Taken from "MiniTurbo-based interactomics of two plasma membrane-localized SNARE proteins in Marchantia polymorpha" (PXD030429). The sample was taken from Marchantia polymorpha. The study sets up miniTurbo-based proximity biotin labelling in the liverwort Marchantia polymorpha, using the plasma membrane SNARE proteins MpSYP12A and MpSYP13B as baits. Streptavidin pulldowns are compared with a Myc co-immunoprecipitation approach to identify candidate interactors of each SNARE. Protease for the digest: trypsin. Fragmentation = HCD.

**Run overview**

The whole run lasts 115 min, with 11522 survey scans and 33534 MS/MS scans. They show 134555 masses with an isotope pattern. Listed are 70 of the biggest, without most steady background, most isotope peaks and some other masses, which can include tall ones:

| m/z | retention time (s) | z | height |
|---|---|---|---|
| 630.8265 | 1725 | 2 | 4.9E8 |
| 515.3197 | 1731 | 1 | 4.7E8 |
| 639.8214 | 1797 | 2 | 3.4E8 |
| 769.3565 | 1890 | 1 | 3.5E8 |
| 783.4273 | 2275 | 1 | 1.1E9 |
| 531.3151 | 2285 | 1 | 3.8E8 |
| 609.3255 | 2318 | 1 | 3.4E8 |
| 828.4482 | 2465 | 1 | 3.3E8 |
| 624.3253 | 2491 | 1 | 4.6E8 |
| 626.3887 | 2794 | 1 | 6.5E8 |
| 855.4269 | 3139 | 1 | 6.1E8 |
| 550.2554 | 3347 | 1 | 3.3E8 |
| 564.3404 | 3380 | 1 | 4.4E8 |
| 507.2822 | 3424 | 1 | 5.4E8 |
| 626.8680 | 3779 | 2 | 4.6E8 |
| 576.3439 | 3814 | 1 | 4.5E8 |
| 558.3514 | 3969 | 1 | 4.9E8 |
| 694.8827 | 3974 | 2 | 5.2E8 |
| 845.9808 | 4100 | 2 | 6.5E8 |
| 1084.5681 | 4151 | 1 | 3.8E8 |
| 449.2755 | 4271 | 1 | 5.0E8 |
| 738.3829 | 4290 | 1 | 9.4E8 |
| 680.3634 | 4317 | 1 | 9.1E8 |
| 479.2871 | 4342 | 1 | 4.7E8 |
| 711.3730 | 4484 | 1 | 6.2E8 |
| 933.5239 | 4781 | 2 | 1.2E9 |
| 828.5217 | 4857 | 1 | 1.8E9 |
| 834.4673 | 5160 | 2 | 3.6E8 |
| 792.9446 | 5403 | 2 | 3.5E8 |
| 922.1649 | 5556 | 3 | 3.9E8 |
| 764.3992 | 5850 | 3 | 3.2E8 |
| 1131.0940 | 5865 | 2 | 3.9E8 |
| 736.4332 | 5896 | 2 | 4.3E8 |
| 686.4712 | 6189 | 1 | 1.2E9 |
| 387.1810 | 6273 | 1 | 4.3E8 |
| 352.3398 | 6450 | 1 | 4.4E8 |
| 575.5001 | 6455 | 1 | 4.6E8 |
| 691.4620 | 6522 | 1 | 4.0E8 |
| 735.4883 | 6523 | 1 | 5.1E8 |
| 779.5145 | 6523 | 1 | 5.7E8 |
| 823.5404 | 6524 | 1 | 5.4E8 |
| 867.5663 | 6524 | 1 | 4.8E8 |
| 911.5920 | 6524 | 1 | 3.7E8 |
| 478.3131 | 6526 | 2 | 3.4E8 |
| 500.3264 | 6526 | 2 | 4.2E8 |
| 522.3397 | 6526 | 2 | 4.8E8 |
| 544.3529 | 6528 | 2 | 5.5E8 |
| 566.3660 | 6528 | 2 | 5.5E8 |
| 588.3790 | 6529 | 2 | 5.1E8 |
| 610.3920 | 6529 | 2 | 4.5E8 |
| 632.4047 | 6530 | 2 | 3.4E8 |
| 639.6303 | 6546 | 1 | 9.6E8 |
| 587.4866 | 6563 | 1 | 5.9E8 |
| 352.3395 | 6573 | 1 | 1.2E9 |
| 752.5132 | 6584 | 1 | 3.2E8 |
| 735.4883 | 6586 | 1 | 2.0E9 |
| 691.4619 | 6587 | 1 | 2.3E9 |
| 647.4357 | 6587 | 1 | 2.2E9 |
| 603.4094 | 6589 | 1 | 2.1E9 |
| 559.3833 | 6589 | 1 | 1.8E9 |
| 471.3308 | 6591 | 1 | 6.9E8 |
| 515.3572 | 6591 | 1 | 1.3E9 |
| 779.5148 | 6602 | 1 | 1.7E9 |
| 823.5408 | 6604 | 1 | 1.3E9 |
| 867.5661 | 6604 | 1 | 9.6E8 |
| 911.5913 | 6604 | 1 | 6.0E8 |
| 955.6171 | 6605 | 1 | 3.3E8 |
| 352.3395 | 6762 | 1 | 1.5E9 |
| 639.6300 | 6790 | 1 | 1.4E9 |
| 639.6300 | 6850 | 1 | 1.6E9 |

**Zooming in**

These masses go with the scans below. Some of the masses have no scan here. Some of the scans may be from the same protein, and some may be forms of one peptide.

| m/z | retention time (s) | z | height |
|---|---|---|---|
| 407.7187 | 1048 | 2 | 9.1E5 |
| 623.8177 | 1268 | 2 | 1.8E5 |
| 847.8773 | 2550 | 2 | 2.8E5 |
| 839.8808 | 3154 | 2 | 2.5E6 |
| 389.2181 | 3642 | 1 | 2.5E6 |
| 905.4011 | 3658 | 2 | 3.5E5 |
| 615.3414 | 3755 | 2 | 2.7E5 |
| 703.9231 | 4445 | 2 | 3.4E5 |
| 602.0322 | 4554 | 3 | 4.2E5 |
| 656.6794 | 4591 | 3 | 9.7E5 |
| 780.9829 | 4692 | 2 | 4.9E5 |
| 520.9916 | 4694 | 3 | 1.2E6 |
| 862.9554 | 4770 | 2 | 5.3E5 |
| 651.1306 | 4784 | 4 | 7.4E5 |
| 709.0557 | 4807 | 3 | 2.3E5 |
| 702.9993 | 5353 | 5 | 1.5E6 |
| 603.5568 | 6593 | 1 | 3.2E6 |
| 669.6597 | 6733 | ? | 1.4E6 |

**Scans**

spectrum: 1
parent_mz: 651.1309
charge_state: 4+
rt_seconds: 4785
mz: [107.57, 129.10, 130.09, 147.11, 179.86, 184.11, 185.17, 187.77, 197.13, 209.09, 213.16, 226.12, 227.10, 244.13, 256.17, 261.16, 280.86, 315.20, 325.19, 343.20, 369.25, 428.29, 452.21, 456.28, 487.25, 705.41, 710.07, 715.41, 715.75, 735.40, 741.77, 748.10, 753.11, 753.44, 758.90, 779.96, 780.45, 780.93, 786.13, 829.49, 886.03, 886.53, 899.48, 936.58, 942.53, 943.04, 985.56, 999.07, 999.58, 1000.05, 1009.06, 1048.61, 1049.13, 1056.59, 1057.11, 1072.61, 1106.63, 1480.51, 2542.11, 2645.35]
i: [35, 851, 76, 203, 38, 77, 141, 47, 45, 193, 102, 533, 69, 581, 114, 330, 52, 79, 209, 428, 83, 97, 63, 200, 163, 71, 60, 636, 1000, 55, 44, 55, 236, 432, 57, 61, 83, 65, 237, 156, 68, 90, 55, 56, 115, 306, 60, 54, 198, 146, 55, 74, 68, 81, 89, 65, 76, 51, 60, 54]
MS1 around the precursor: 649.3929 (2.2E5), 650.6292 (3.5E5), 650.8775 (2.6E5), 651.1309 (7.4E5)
Interpreted peaks:
147.11 y1
261.16 y2
487.25 y4
705.41 y12++
1072.61 y19++
715.41 y19+++
753.11 y20+++
786.13 y21+++
244.13 b2
343.20 b3
456.28 b4
780.45 b21+++
129.10 y1-H2O
130.09 y1-NH3
226.12 b2-H2O
227.10 b2-NH3
325.19 b3-H2O
1048.61 b19-NH3++
315.20 a3
428.29 a4
185.17 VI-CO internal
197.13 PV internal
213.16 VI internal
715.75 y19+++ 13C
753.44 y20+++ 13C
Possible peptides: {"DKVIPVLRPGDVVQLRVEVPENK with an M+2 precursor": "high, 90%"}

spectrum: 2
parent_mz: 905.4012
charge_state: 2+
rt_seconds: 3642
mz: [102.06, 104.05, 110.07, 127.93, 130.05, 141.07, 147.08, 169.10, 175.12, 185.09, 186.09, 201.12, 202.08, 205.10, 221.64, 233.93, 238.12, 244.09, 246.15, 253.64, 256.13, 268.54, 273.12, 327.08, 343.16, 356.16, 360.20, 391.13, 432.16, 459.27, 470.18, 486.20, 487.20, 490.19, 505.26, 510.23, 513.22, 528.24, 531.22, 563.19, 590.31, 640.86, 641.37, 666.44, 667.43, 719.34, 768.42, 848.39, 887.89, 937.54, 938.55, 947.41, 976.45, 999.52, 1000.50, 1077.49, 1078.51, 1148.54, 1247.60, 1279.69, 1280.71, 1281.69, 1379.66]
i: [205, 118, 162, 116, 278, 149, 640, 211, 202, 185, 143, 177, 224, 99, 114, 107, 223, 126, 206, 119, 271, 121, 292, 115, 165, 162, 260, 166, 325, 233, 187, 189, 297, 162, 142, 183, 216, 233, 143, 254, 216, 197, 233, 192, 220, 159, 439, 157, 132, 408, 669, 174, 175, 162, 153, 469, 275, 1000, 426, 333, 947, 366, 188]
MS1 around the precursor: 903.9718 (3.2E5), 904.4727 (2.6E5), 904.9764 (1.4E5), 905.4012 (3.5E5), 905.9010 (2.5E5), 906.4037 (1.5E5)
Interpreted peaks:
175.12 y1
360.20 y3
459.27 y4
590.31 y5
719.34 y6
848.39 y7
976.45 y8
1077.49 y9
1148.54 y10
1247.60 y11
432.16 b5
563.19 b6
244.09 GGE internal
102.06 E immonium
104.05 M immonium
Possible peptides: {"MGGGEMVATQEEMVNAR": "very high, 99%"}

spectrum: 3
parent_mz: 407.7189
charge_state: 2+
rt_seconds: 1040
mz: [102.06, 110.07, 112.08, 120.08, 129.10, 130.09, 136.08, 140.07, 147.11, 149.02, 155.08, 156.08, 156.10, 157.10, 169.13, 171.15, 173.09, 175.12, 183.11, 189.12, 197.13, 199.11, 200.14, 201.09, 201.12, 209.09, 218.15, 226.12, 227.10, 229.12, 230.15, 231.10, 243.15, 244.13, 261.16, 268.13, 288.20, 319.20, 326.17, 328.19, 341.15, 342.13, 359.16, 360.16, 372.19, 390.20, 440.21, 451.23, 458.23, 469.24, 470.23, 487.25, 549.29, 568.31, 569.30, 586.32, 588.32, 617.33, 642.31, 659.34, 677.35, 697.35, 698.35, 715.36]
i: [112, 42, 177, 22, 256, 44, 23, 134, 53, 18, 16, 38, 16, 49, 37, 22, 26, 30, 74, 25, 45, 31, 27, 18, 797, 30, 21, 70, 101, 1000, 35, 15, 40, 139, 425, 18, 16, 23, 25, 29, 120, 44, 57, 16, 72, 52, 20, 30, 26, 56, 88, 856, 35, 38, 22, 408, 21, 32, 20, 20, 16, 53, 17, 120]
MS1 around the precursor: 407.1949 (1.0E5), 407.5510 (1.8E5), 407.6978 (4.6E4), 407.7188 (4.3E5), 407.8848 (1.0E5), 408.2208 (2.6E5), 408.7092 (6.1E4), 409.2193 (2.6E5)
Interpreted peaks:
147.11 y1
261.16 y2
390.20 y3
487.25 y4
244.13 y4++
586.32 y5
715.36 y6
229.12 b2
328.19 b3
129.10 y1-H2O
130.09 y1-NH3
243.15 y2-H2O
372.19 y3-H2O
469.24 y4-H2O
470.23 y4-NH3
568.31 y5-H2O
569.30 y5-NH3
697.35 y6-H2O
201.12 a2
169.13 VP-CO internal
197.13 VP internal
199.11 PE-CO internal
209.09 PE-H2O internal
227.10 PE internal
326.17 EVP internal
341.15 PEN internal
440.21 VPEN internal
102.06 E immonium
Possible peptides: {"VEVPENK": "very high, 99%"}

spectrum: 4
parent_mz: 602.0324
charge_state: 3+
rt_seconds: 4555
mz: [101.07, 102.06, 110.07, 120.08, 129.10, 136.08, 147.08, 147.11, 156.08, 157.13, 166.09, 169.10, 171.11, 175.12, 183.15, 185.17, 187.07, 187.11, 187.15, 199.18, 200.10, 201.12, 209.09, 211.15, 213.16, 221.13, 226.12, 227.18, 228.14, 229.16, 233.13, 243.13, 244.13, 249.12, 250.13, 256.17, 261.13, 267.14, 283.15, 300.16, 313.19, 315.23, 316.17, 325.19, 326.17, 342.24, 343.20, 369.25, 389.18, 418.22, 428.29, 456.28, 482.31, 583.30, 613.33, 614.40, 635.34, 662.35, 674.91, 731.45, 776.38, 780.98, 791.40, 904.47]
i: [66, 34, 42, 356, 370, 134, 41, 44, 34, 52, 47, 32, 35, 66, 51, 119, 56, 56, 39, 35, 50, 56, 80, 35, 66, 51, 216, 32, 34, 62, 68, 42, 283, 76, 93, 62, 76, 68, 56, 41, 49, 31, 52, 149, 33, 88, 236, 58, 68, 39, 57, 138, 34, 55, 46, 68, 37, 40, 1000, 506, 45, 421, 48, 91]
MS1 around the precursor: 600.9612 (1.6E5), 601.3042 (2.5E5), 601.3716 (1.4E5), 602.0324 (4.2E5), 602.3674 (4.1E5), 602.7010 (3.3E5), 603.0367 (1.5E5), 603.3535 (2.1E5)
Interpreted peaks:
175.12 y1
614.40 y5
674.91 y12++
731.45 y13++
780.98 y14++
244.13 b2
343.20 b3
456.28 b4
226.12 b2-H2O
325.19 b3-H2O
326.17 b3-NH3
428.29 a4
183.15 IP-CO internal
185.17 VI-CO internal
211.15 IP internal
213.16 VI internal
228.14 VQ internal
101.07 Q immonium
Possible peptides: {"DKVIPVLRPGDVVQLR": "high, 90%"}

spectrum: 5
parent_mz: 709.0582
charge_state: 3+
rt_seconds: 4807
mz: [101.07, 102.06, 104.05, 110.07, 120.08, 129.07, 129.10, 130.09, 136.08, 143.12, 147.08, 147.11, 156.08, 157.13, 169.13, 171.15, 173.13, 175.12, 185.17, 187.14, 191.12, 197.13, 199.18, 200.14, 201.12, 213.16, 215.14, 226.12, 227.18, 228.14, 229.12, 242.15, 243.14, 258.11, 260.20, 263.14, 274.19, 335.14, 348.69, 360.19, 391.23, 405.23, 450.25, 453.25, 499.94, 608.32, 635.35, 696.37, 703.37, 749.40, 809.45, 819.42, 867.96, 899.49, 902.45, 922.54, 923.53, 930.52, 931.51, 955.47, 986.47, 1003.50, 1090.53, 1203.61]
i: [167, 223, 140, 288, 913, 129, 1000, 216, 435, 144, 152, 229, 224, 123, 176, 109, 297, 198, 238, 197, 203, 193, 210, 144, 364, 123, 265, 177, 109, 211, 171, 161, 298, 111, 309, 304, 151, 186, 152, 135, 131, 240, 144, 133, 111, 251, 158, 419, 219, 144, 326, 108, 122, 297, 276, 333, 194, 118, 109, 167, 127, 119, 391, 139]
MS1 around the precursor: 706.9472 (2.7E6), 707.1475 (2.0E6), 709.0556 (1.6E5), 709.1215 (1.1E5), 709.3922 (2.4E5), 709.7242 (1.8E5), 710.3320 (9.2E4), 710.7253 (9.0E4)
Interpreted peaks:
147.11 y1
260.20 y2
902.45 y8
1003.50 y9
1090.53 y10
1203.61 y11
229.12 b2
696.37 b6
348.69 b6++
809.45 b7
405.23 b7++
922.54 b8
129.10 y1-H2O
130.09 y1-NH3
986.47 y9-NH3
453.25 b8-NH3++
201.12 a2
703.37 precursor-NH3+++
101.07 Q immonium
Possible peptides: {"DLKPQNLLLSTDDQNAVLK": "very high, 99%"}

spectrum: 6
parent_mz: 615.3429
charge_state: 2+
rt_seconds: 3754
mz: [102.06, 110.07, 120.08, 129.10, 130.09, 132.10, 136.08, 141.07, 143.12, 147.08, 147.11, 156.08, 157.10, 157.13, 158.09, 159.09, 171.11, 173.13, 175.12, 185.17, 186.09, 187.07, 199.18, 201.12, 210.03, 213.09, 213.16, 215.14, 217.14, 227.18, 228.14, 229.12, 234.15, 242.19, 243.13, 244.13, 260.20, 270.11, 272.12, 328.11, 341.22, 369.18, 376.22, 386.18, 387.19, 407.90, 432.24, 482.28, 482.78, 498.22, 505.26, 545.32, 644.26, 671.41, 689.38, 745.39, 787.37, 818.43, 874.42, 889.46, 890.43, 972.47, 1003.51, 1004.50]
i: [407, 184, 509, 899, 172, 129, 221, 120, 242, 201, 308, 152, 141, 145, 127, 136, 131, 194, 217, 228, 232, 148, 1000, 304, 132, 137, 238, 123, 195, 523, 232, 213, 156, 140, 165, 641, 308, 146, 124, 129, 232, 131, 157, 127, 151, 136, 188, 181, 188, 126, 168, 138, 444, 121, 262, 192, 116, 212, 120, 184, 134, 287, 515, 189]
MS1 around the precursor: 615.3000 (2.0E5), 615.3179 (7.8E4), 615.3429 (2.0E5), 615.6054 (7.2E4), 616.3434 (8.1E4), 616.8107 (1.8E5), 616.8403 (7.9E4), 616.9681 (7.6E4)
Interpreted peaks:
147.11 y1
234.15 y2
376.22 y4
505.26 y5
689.38 y7
818.43 y8
889.46 y9
1003.51 y10
227.18 b2
341.22 b3
129.10 y1-H2O
130.09 y1-NH3
199.18 a2
272.12 AEA internal
102.06 E immonium
Possible peptides: {"LLNAEALEAASK": "very high, 99%"}

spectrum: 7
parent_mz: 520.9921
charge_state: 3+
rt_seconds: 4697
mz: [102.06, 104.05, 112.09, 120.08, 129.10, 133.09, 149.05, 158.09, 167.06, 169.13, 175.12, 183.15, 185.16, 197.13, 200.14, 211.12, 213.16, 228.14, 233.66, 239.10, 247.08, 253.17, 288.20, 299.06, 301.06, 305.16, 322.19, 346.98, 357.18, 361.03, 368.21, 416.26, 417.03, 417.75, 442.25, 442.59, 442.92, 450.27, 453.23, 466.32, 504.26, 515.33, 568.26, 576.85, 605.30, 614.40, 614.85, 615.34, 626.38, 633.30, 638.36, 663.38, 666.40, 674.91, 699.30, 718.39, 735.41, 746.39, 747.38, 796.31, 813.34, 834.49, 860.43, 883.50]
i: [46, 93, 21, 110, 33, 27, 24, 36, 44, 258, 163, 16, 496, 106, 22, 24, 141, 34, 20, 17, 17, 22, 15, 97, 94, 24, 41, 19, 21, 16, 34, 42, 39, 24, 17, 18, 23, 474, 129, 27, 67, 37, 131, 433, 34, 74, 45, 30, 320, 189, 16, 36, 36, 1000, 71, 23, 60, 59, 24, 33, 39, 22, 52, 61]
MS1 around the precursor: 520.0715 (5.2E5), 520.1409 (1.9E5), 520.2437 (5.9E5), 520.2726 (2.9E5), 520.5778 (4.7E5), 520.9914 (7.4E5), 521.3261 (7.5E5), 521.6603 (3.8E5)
Compared with scan 4, the neutral mass is about 243.12 Da lighter. The peaks in common include that scan's y1, y5 and y12++. Shifted by that mass: scan 4's b4 to 213.16 (b2 here).
Interpreted peaks:
175.12 y1
288.20 y2
416.26 y3
515.33 y4
614.40 y5
883.50 y8
442.25 y8++
576.85 y10++
626.38 y11++
674.91 y12++
450.27 y12+++
213.16 b2
158.09 y1-NH3
666.40 y12-NH3++
185.16 a2
169.13 PV-CO internal
197.13 PV internal
200.14 VQ-CO internal
228.14 VQ internal
466.32 PVLR internal
112.09 R-NH3 immonium
Possible peptides: {"VIPVLRPGDVVQLR": "very high, 99%"}

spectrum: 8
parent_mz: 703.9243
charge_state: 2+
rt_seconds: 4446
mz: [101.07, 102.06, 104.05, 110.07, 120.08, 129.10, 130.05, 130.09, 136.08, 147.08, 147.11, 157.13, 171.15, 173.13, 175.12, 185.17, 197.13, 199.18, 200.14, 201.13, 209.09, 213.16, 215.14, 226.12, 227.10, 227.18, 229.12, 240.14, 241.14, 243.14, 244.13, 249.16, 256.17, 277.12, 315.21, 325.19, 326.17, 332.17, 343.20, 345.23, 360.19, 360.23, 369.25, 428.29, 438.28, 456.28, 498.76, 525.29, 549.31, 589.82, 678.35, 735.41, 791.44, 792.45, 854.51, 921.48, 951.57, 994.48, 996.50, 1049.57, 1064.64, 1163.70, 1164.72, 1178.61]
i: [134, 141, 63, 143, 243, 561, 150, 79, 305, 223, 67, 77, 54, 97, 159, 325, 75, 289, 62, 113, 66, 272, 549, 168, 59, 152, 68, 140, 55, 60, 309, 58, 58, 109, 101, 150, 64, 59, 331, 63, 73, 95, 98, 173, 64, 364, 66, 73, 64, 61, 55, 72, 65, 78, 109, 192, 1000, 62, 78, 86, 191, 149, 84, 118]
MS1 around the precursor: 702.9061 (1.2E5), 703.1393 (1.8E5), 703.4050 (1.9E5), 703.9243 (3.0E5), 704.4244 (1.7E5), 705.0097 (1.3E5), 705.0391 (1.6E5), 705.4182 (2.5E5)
Compared with scan 4, this peptide measures about 397.24 Da lighter. Recurring here: scan 4's b2, b3 and b4.
Interpreted peaks:
854.51 y8
951.57 y9
1064.64 y10
1163.70 y11
244.13 b2
343.20 b3
456.28 b4
226.12 b2-H2O
227.10 b2-NH3
325.19 b3-H2O
326.17 b3-NH3
438.28 b4-H2O
315.21 a3
428.29 a4
Possible peptides: {"DKVIPVLRPGDVV": "moderate, 80%", "anything else": "very low, 20%"}

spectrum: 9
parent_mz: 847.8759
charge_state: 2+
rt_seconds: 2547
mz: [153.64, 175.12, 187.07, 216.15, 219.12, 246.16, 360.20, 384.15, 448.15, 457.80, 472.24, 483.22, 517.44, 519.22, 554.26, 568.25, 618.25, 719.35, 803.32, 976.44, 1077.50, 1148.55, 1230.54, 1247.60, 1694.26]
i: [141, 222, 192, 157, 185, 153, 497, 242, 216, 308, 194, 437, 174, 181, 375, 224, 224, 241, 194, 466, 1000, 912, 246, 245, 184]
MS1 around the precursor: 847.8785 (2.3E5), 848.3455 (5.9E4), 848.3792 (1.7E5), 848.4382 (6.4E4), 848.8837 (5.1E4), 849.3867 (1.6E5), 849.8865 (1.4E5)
Against scan 2, the neutral mass is about 115.05 Da lighter. Shared peaks include scan 2's y1, y3, y6, y8, y9, y10 and y11. Shifted by that mass: that scan's b6 to 448.15 (b5 here).
Interpreted peaks:
175.12 y1
246.16 y2
360.20 y3
719.35 y6
976.44 y8
1077.50 y9
1148.55 y10
1247.60 y11
448.15 b5
618.25 b7
384.15 b5-CH4SO
483.22 b6-CH4SO
554.26 b7-CH4SO
187.07 GE internal
Possible peptides: {"GGGEM[+15.9949]VATQEEMVNAR": "very high, 99%"}

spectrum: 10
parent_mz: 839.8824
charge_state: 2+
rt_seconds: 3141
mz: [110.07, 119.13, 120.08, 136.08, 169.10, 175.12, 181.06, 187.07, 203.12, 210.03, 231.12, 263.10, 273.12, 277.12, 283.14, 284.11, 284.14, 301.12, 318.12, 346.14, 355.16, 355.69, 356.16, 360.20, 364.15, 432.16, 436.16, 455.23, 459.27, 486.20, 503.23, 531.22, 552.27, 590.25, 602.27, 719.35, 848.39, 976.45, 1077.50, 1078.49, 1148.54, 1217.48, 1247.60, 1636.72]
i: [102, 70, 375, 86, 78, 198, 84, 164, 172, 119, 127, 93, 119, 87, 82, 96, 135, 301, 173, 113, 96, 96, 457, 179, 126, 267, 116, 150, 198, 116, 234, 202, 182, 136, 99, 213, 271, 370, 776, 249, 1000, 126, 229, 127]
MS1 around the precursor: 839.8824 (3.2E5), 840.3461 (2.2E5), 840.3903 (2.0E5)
Compared with scan 9, this peptide measures about 15.99 Da lighter. Shared peaks include scan 9's y1, y3, y6, y8, y9, y10 and y11. Shifted by that mass: scan 9's b5 to 432.16, b7 to 602.27.
Interpreted peaks:
175.12 y1
360.20 y3
459.27 y4
719.35 y6
848.39 y7
976.45 y8
1077.50 y9
1148.54 y10
1247.60 y11
301.12 b4
432.16 b5
531.22 b6
602.27 b7
273.12 a4
503.23 a6
187.07 GE internal
203.12 MV-CO internal
231.12 MV internal
318.12 GEM internal
Possible peptides: {"GGGEMVATQEEMVNAR": "very high, 99%"}

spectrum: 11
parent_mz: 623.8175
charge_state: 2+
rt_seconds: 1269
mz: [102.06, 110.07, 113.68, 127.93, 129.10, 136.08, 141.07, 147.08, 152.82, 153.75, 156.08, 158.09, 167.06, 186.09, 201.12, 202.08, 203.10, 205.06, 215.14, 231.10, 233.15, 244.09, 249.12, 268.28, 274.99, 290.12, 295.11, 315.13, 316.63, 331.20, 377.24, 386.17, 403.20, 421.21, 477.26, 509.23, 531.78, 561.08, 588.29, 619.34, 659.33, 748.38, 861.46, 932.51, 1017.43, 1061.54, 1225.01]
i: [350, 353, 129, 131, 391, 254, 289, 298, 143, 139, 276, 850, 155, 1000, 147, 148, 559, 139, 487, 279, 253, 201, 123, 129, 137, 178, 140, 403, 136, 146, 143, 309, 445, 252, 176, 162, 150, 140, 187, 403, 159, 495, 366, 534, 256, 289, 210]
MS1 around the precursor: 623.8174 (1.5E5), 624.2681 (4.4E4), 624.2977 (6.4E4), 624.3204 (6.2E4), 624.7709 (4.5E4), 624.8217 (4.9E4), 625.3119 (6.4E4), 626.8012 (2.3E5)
Interpreted peaks:
477.26 y4
619.34 y6
748.38 y7
861.46 y8
932.51 y9
1061.54 y10
186.09 b2
315.13 b3
386.17 b4
129.10 y1-H2O
158.09 a2
102.06 E immonium
Possible peptides: {"NAEALEAASKDK": "very high, 99%"}

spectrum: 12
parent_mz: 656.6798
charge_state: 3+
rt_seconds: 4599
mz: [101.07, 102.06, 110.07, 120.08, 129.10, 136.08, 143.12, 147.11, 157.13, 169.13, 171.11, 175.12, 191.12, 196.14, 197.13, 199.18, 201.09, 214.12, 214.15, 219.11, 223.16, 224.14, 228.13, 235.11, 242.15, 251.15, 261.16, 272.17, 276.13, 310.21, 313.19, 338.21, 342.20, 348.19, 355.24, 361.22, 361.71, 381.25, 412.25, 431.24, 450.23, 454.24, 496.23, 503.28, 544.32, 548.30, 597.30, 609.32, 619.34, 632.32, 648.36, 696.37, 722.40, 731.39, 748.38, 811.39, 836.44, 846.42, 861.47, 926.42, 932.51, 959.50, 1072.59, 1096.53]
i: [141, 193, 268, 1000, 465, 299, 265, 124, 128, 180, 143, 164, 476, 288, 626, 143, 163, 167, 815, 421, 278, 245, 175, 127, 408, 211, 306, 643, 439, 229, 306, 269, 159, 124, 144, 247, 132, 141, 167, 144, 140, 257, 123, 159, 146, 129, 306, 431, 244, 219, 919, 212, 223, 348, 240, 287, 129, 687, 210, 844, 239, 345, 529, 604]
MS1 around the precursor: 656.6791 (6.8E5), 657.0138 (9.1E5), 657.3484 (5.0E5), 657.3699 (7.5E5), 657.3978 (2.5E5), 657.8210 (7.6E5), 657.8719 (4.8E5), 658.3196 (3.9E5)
Against scan 11, the neutral mass is about 721.40 Da heavier. The peaks in common include that scan's y6, y7, y8 and y9.
Interpreted peaks:
147.11 y1
548.30 y5
619.34 y6
748.38 y7
861.47 y8
431.24 y8++
932.51 y9
251.15 b2
496.23 b4
609.32 b5
722.40 b6
361.71 b6++
836.44 b7
454.24 b8++
129.10 y1-H2O
223.16 a2
102.06 E immonium
110.07 H immonium
Possible peptides: {"HIMNLLNAEALEAASKDK": "very high, 99%"}

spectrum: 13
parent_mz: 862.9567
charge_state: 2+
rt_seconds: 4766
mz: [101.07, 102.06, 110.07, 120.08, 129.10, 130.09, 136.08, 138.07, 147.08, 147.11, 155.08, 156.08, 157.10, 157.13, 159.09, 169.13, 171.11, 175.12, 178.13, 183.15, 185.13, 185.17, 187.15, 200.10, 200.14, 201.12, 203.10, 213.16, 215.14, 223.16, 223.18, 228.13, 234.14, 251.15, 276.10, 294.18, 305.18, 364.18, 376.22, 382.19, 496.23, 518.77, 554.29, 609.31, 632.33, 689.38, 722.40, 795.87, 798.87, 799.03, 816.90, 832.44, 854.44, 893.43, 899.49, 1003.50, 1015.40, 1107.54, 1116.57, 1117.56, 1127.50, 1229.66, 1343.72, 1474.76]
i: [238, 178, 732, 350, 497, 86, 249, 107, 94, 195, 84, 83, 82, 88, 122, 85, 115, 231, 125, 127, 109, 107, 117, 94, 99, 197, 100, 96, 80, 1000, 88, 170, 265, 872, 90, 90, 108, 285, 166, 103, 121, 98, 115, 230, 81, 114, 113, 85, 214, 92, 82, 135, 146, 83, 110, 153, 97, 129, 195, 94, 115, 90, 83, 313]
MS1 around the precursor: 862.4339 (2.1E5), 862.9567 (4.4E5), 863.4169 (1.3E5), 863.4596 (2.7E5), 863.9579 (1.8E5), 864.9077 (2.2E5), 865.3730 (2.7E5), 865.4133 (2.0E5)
Compared with scan 12, the neutral mass is about 243.12 Da lighter. The peaks in common include scan 12's b2, b4, b5, b6 and y1. Moved by the same mass: scan 12's y5 to 305.18 (y3 here), y6 to 376.22 (y4 here), y9 to 689.38 (y7 here).
Interpreted peaks:
147.11 y1
234.14 y2
305.18 y3
376.22 y4
689.38 y7
1003.50 y10
1116.57 y11
1229.66 y12
1343.72 y13
1474.76 y14
251.15 b2
382.19 b3
496.23 b4
609.31 b5
722.40 b6
518.77 b9++
554.29 b10++
129.10 y1-H2O
130.09 y1-NH3
364.18 b3-H2O
223.16 a2
854.44 precursor-NH3++
157.13 AL-CO internal
185.13 AL internal
200.14 NL-CO internal
228.13 NL internal
102.06 E immonium
110.07 H immonium
Possible peptides: {"HIMNLLNAEALEAASK": "very high, 99%"}

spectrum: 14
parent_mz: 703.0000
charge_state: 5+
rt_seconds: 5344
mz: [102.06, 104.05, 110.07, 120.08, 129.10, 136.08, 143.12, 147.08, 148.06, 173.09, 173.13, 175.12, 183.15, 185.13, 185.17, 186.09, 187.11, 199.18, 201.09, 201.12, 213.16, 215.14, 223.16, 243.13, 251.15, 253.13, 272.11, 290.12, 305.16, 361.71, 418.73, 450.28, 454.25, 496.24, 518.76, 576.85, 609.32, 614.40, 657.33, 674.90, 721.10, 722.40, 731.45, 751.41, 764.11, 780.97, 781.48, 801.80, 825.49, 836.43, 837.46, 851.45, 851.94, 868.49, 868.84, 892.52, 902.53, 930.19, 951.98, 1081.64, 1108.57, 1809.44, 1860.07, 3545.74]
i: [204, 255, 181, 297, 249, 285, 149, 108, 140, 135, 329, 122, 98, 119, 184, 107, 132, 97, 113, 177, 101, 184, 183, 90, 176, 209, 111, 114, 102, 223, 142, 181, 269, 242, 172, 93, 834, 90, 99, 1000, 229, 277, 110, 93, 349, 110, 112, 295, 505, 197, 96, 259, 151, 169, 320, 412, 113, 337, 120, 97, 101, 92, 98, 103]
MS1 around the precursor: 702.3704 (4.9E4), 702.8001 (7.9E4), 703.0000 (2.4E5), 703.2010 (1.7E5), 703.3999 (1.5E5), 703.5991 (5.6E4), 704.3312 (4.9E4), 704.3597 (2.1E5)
Interpreted peaks:
175.12 y1
614.40 y5
576.85 y10++
674.90 y12++
450.28 y12+++
731.45 y13++
780.97 y14++
902.53 y16++
721.10 y20+++
764.11 y21+++
801.80 y22+++
825.49 y23+++
868.49 y24+++
930.19 y26+++
251.15 b2
496.24 b4
609.32 b5
305.16 b5++
722.40 b6
361.71 b6++
836.43 b7
418.73 b7++
454.25 b8++
518.76 b9++
223.16 a2
173.09 AE-CO internal
185.13 AL internal
185.17 VI-CO internal
186.09 NA internal
201.09 AE internal
213.16 VI internal
215.14 LE-CO internal
243.13 LE internal
102.06 E immonium
104.05 M immonium
110.07 H immonium
Possible peptides: {"HIMNLLNAEALEAASKDKVIPVLRPGDVVQLR with an M+1 precursor": "very high, 99%"}

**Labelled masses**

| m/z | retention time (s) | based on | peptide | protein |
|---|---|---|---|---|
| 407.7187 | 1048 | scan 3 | VEVPENK | Plastid ribosomal protein L19 (A0AAF6AWT1) |
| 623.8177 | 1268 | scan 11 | NAEALEAASKDK | Plastid ribosomal protein L19 (A0AAF6AWT1) |
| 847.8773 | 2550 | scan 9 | GGGEM[+15.9949]VATQEEMVNAR | NADH dehydrogenase [ubiquinone] 1 beta subcomplex subunit 7 (A0A176WAA1) |
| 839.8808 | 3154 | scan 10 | GGGEMVATQEEMVNAR | NADH dehydrogenase [ubiquinone] 1 beta subcomplex subunit 7 (A0A176WAA1) |
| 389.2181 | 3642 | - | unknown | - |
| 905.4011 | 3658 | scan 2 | MGGGEMVATQEEMVNAR | NADH dehydrogenase [ubiquinone] 1 beta subcomplex subunit 7 (A0A176WAA1) |
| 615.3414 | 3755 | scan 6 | LLNAEALEAASK | Plastid ribosomal protein L19 (A0AAF6AWT1) |
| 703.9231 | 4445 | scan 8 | DKVIPVLRPGDVV (uncertain) | Plastid ribosomal protein L19 (A0AAF6AWT1), if the peptide is right |
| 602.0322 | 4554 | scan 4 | DKVIPVLRPGDVVQLR | Plastid ribosomal protein L19 (A0AAF6AWT1) |
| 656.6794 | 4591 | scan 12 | HIMNLLNAEALEAASKDK | Plastid ribosomal protein L19 (A0AAF6AWT1) |
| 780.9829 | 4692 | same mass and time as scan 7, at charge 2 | VIPVLRPGDVVQLR | Plastid ribosomal protein L19 (A0AAF6AWT1) |
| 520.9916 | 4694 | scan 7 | VIPVLRPGDVVQLR | Plastid ribosomal protein L19 (A0AAF6AWT1) |
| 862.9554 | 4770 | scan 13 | HIMNLLNAEALEAASK | Plastid ribosomal protein L19 (A0AAF6AWT1) |
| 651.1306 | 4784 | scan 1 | DKVIPVLRPGDVVQLRVEVPENK with an M+2 precursor | Plastid ribosomal protein L19 (A0AAF6AWT1) |
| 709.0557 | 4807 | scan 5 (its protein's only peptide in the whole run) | DLKPQNLLLSTDDQNAVLK | Protein kinase domain-containing protein (A0A176VDK8) (rests on one peptide) |
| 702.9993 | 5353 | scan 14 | HIMNLLNAEALEAASKDKVIPVLRPGDVVQLR with an M+1 precursor | Plastid ribosomal protein L19 (A0AAF6AWT1) |
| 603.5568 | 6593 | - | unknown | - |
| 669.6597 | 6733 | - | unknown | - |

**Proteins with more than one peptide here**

- Scans 1, 3, 4, 6, 7, 11, 12, 13 and 14: 9 peptides of Plastid ribosomal protein L19 (Mp_3g02740, A0AAF6AWT1). These scans cover residues 126-164 of its 237 residues. Scan 8 may belong here too.
- Scans 2, 9 and 10: 2 peptides of NADH dehydrogenase [ubiquinone] 1 beta subcomplex subunit 7 (AXG93_4908s1070, A0A176WAA1). These scans cover residues 1-17 of its 104 residues.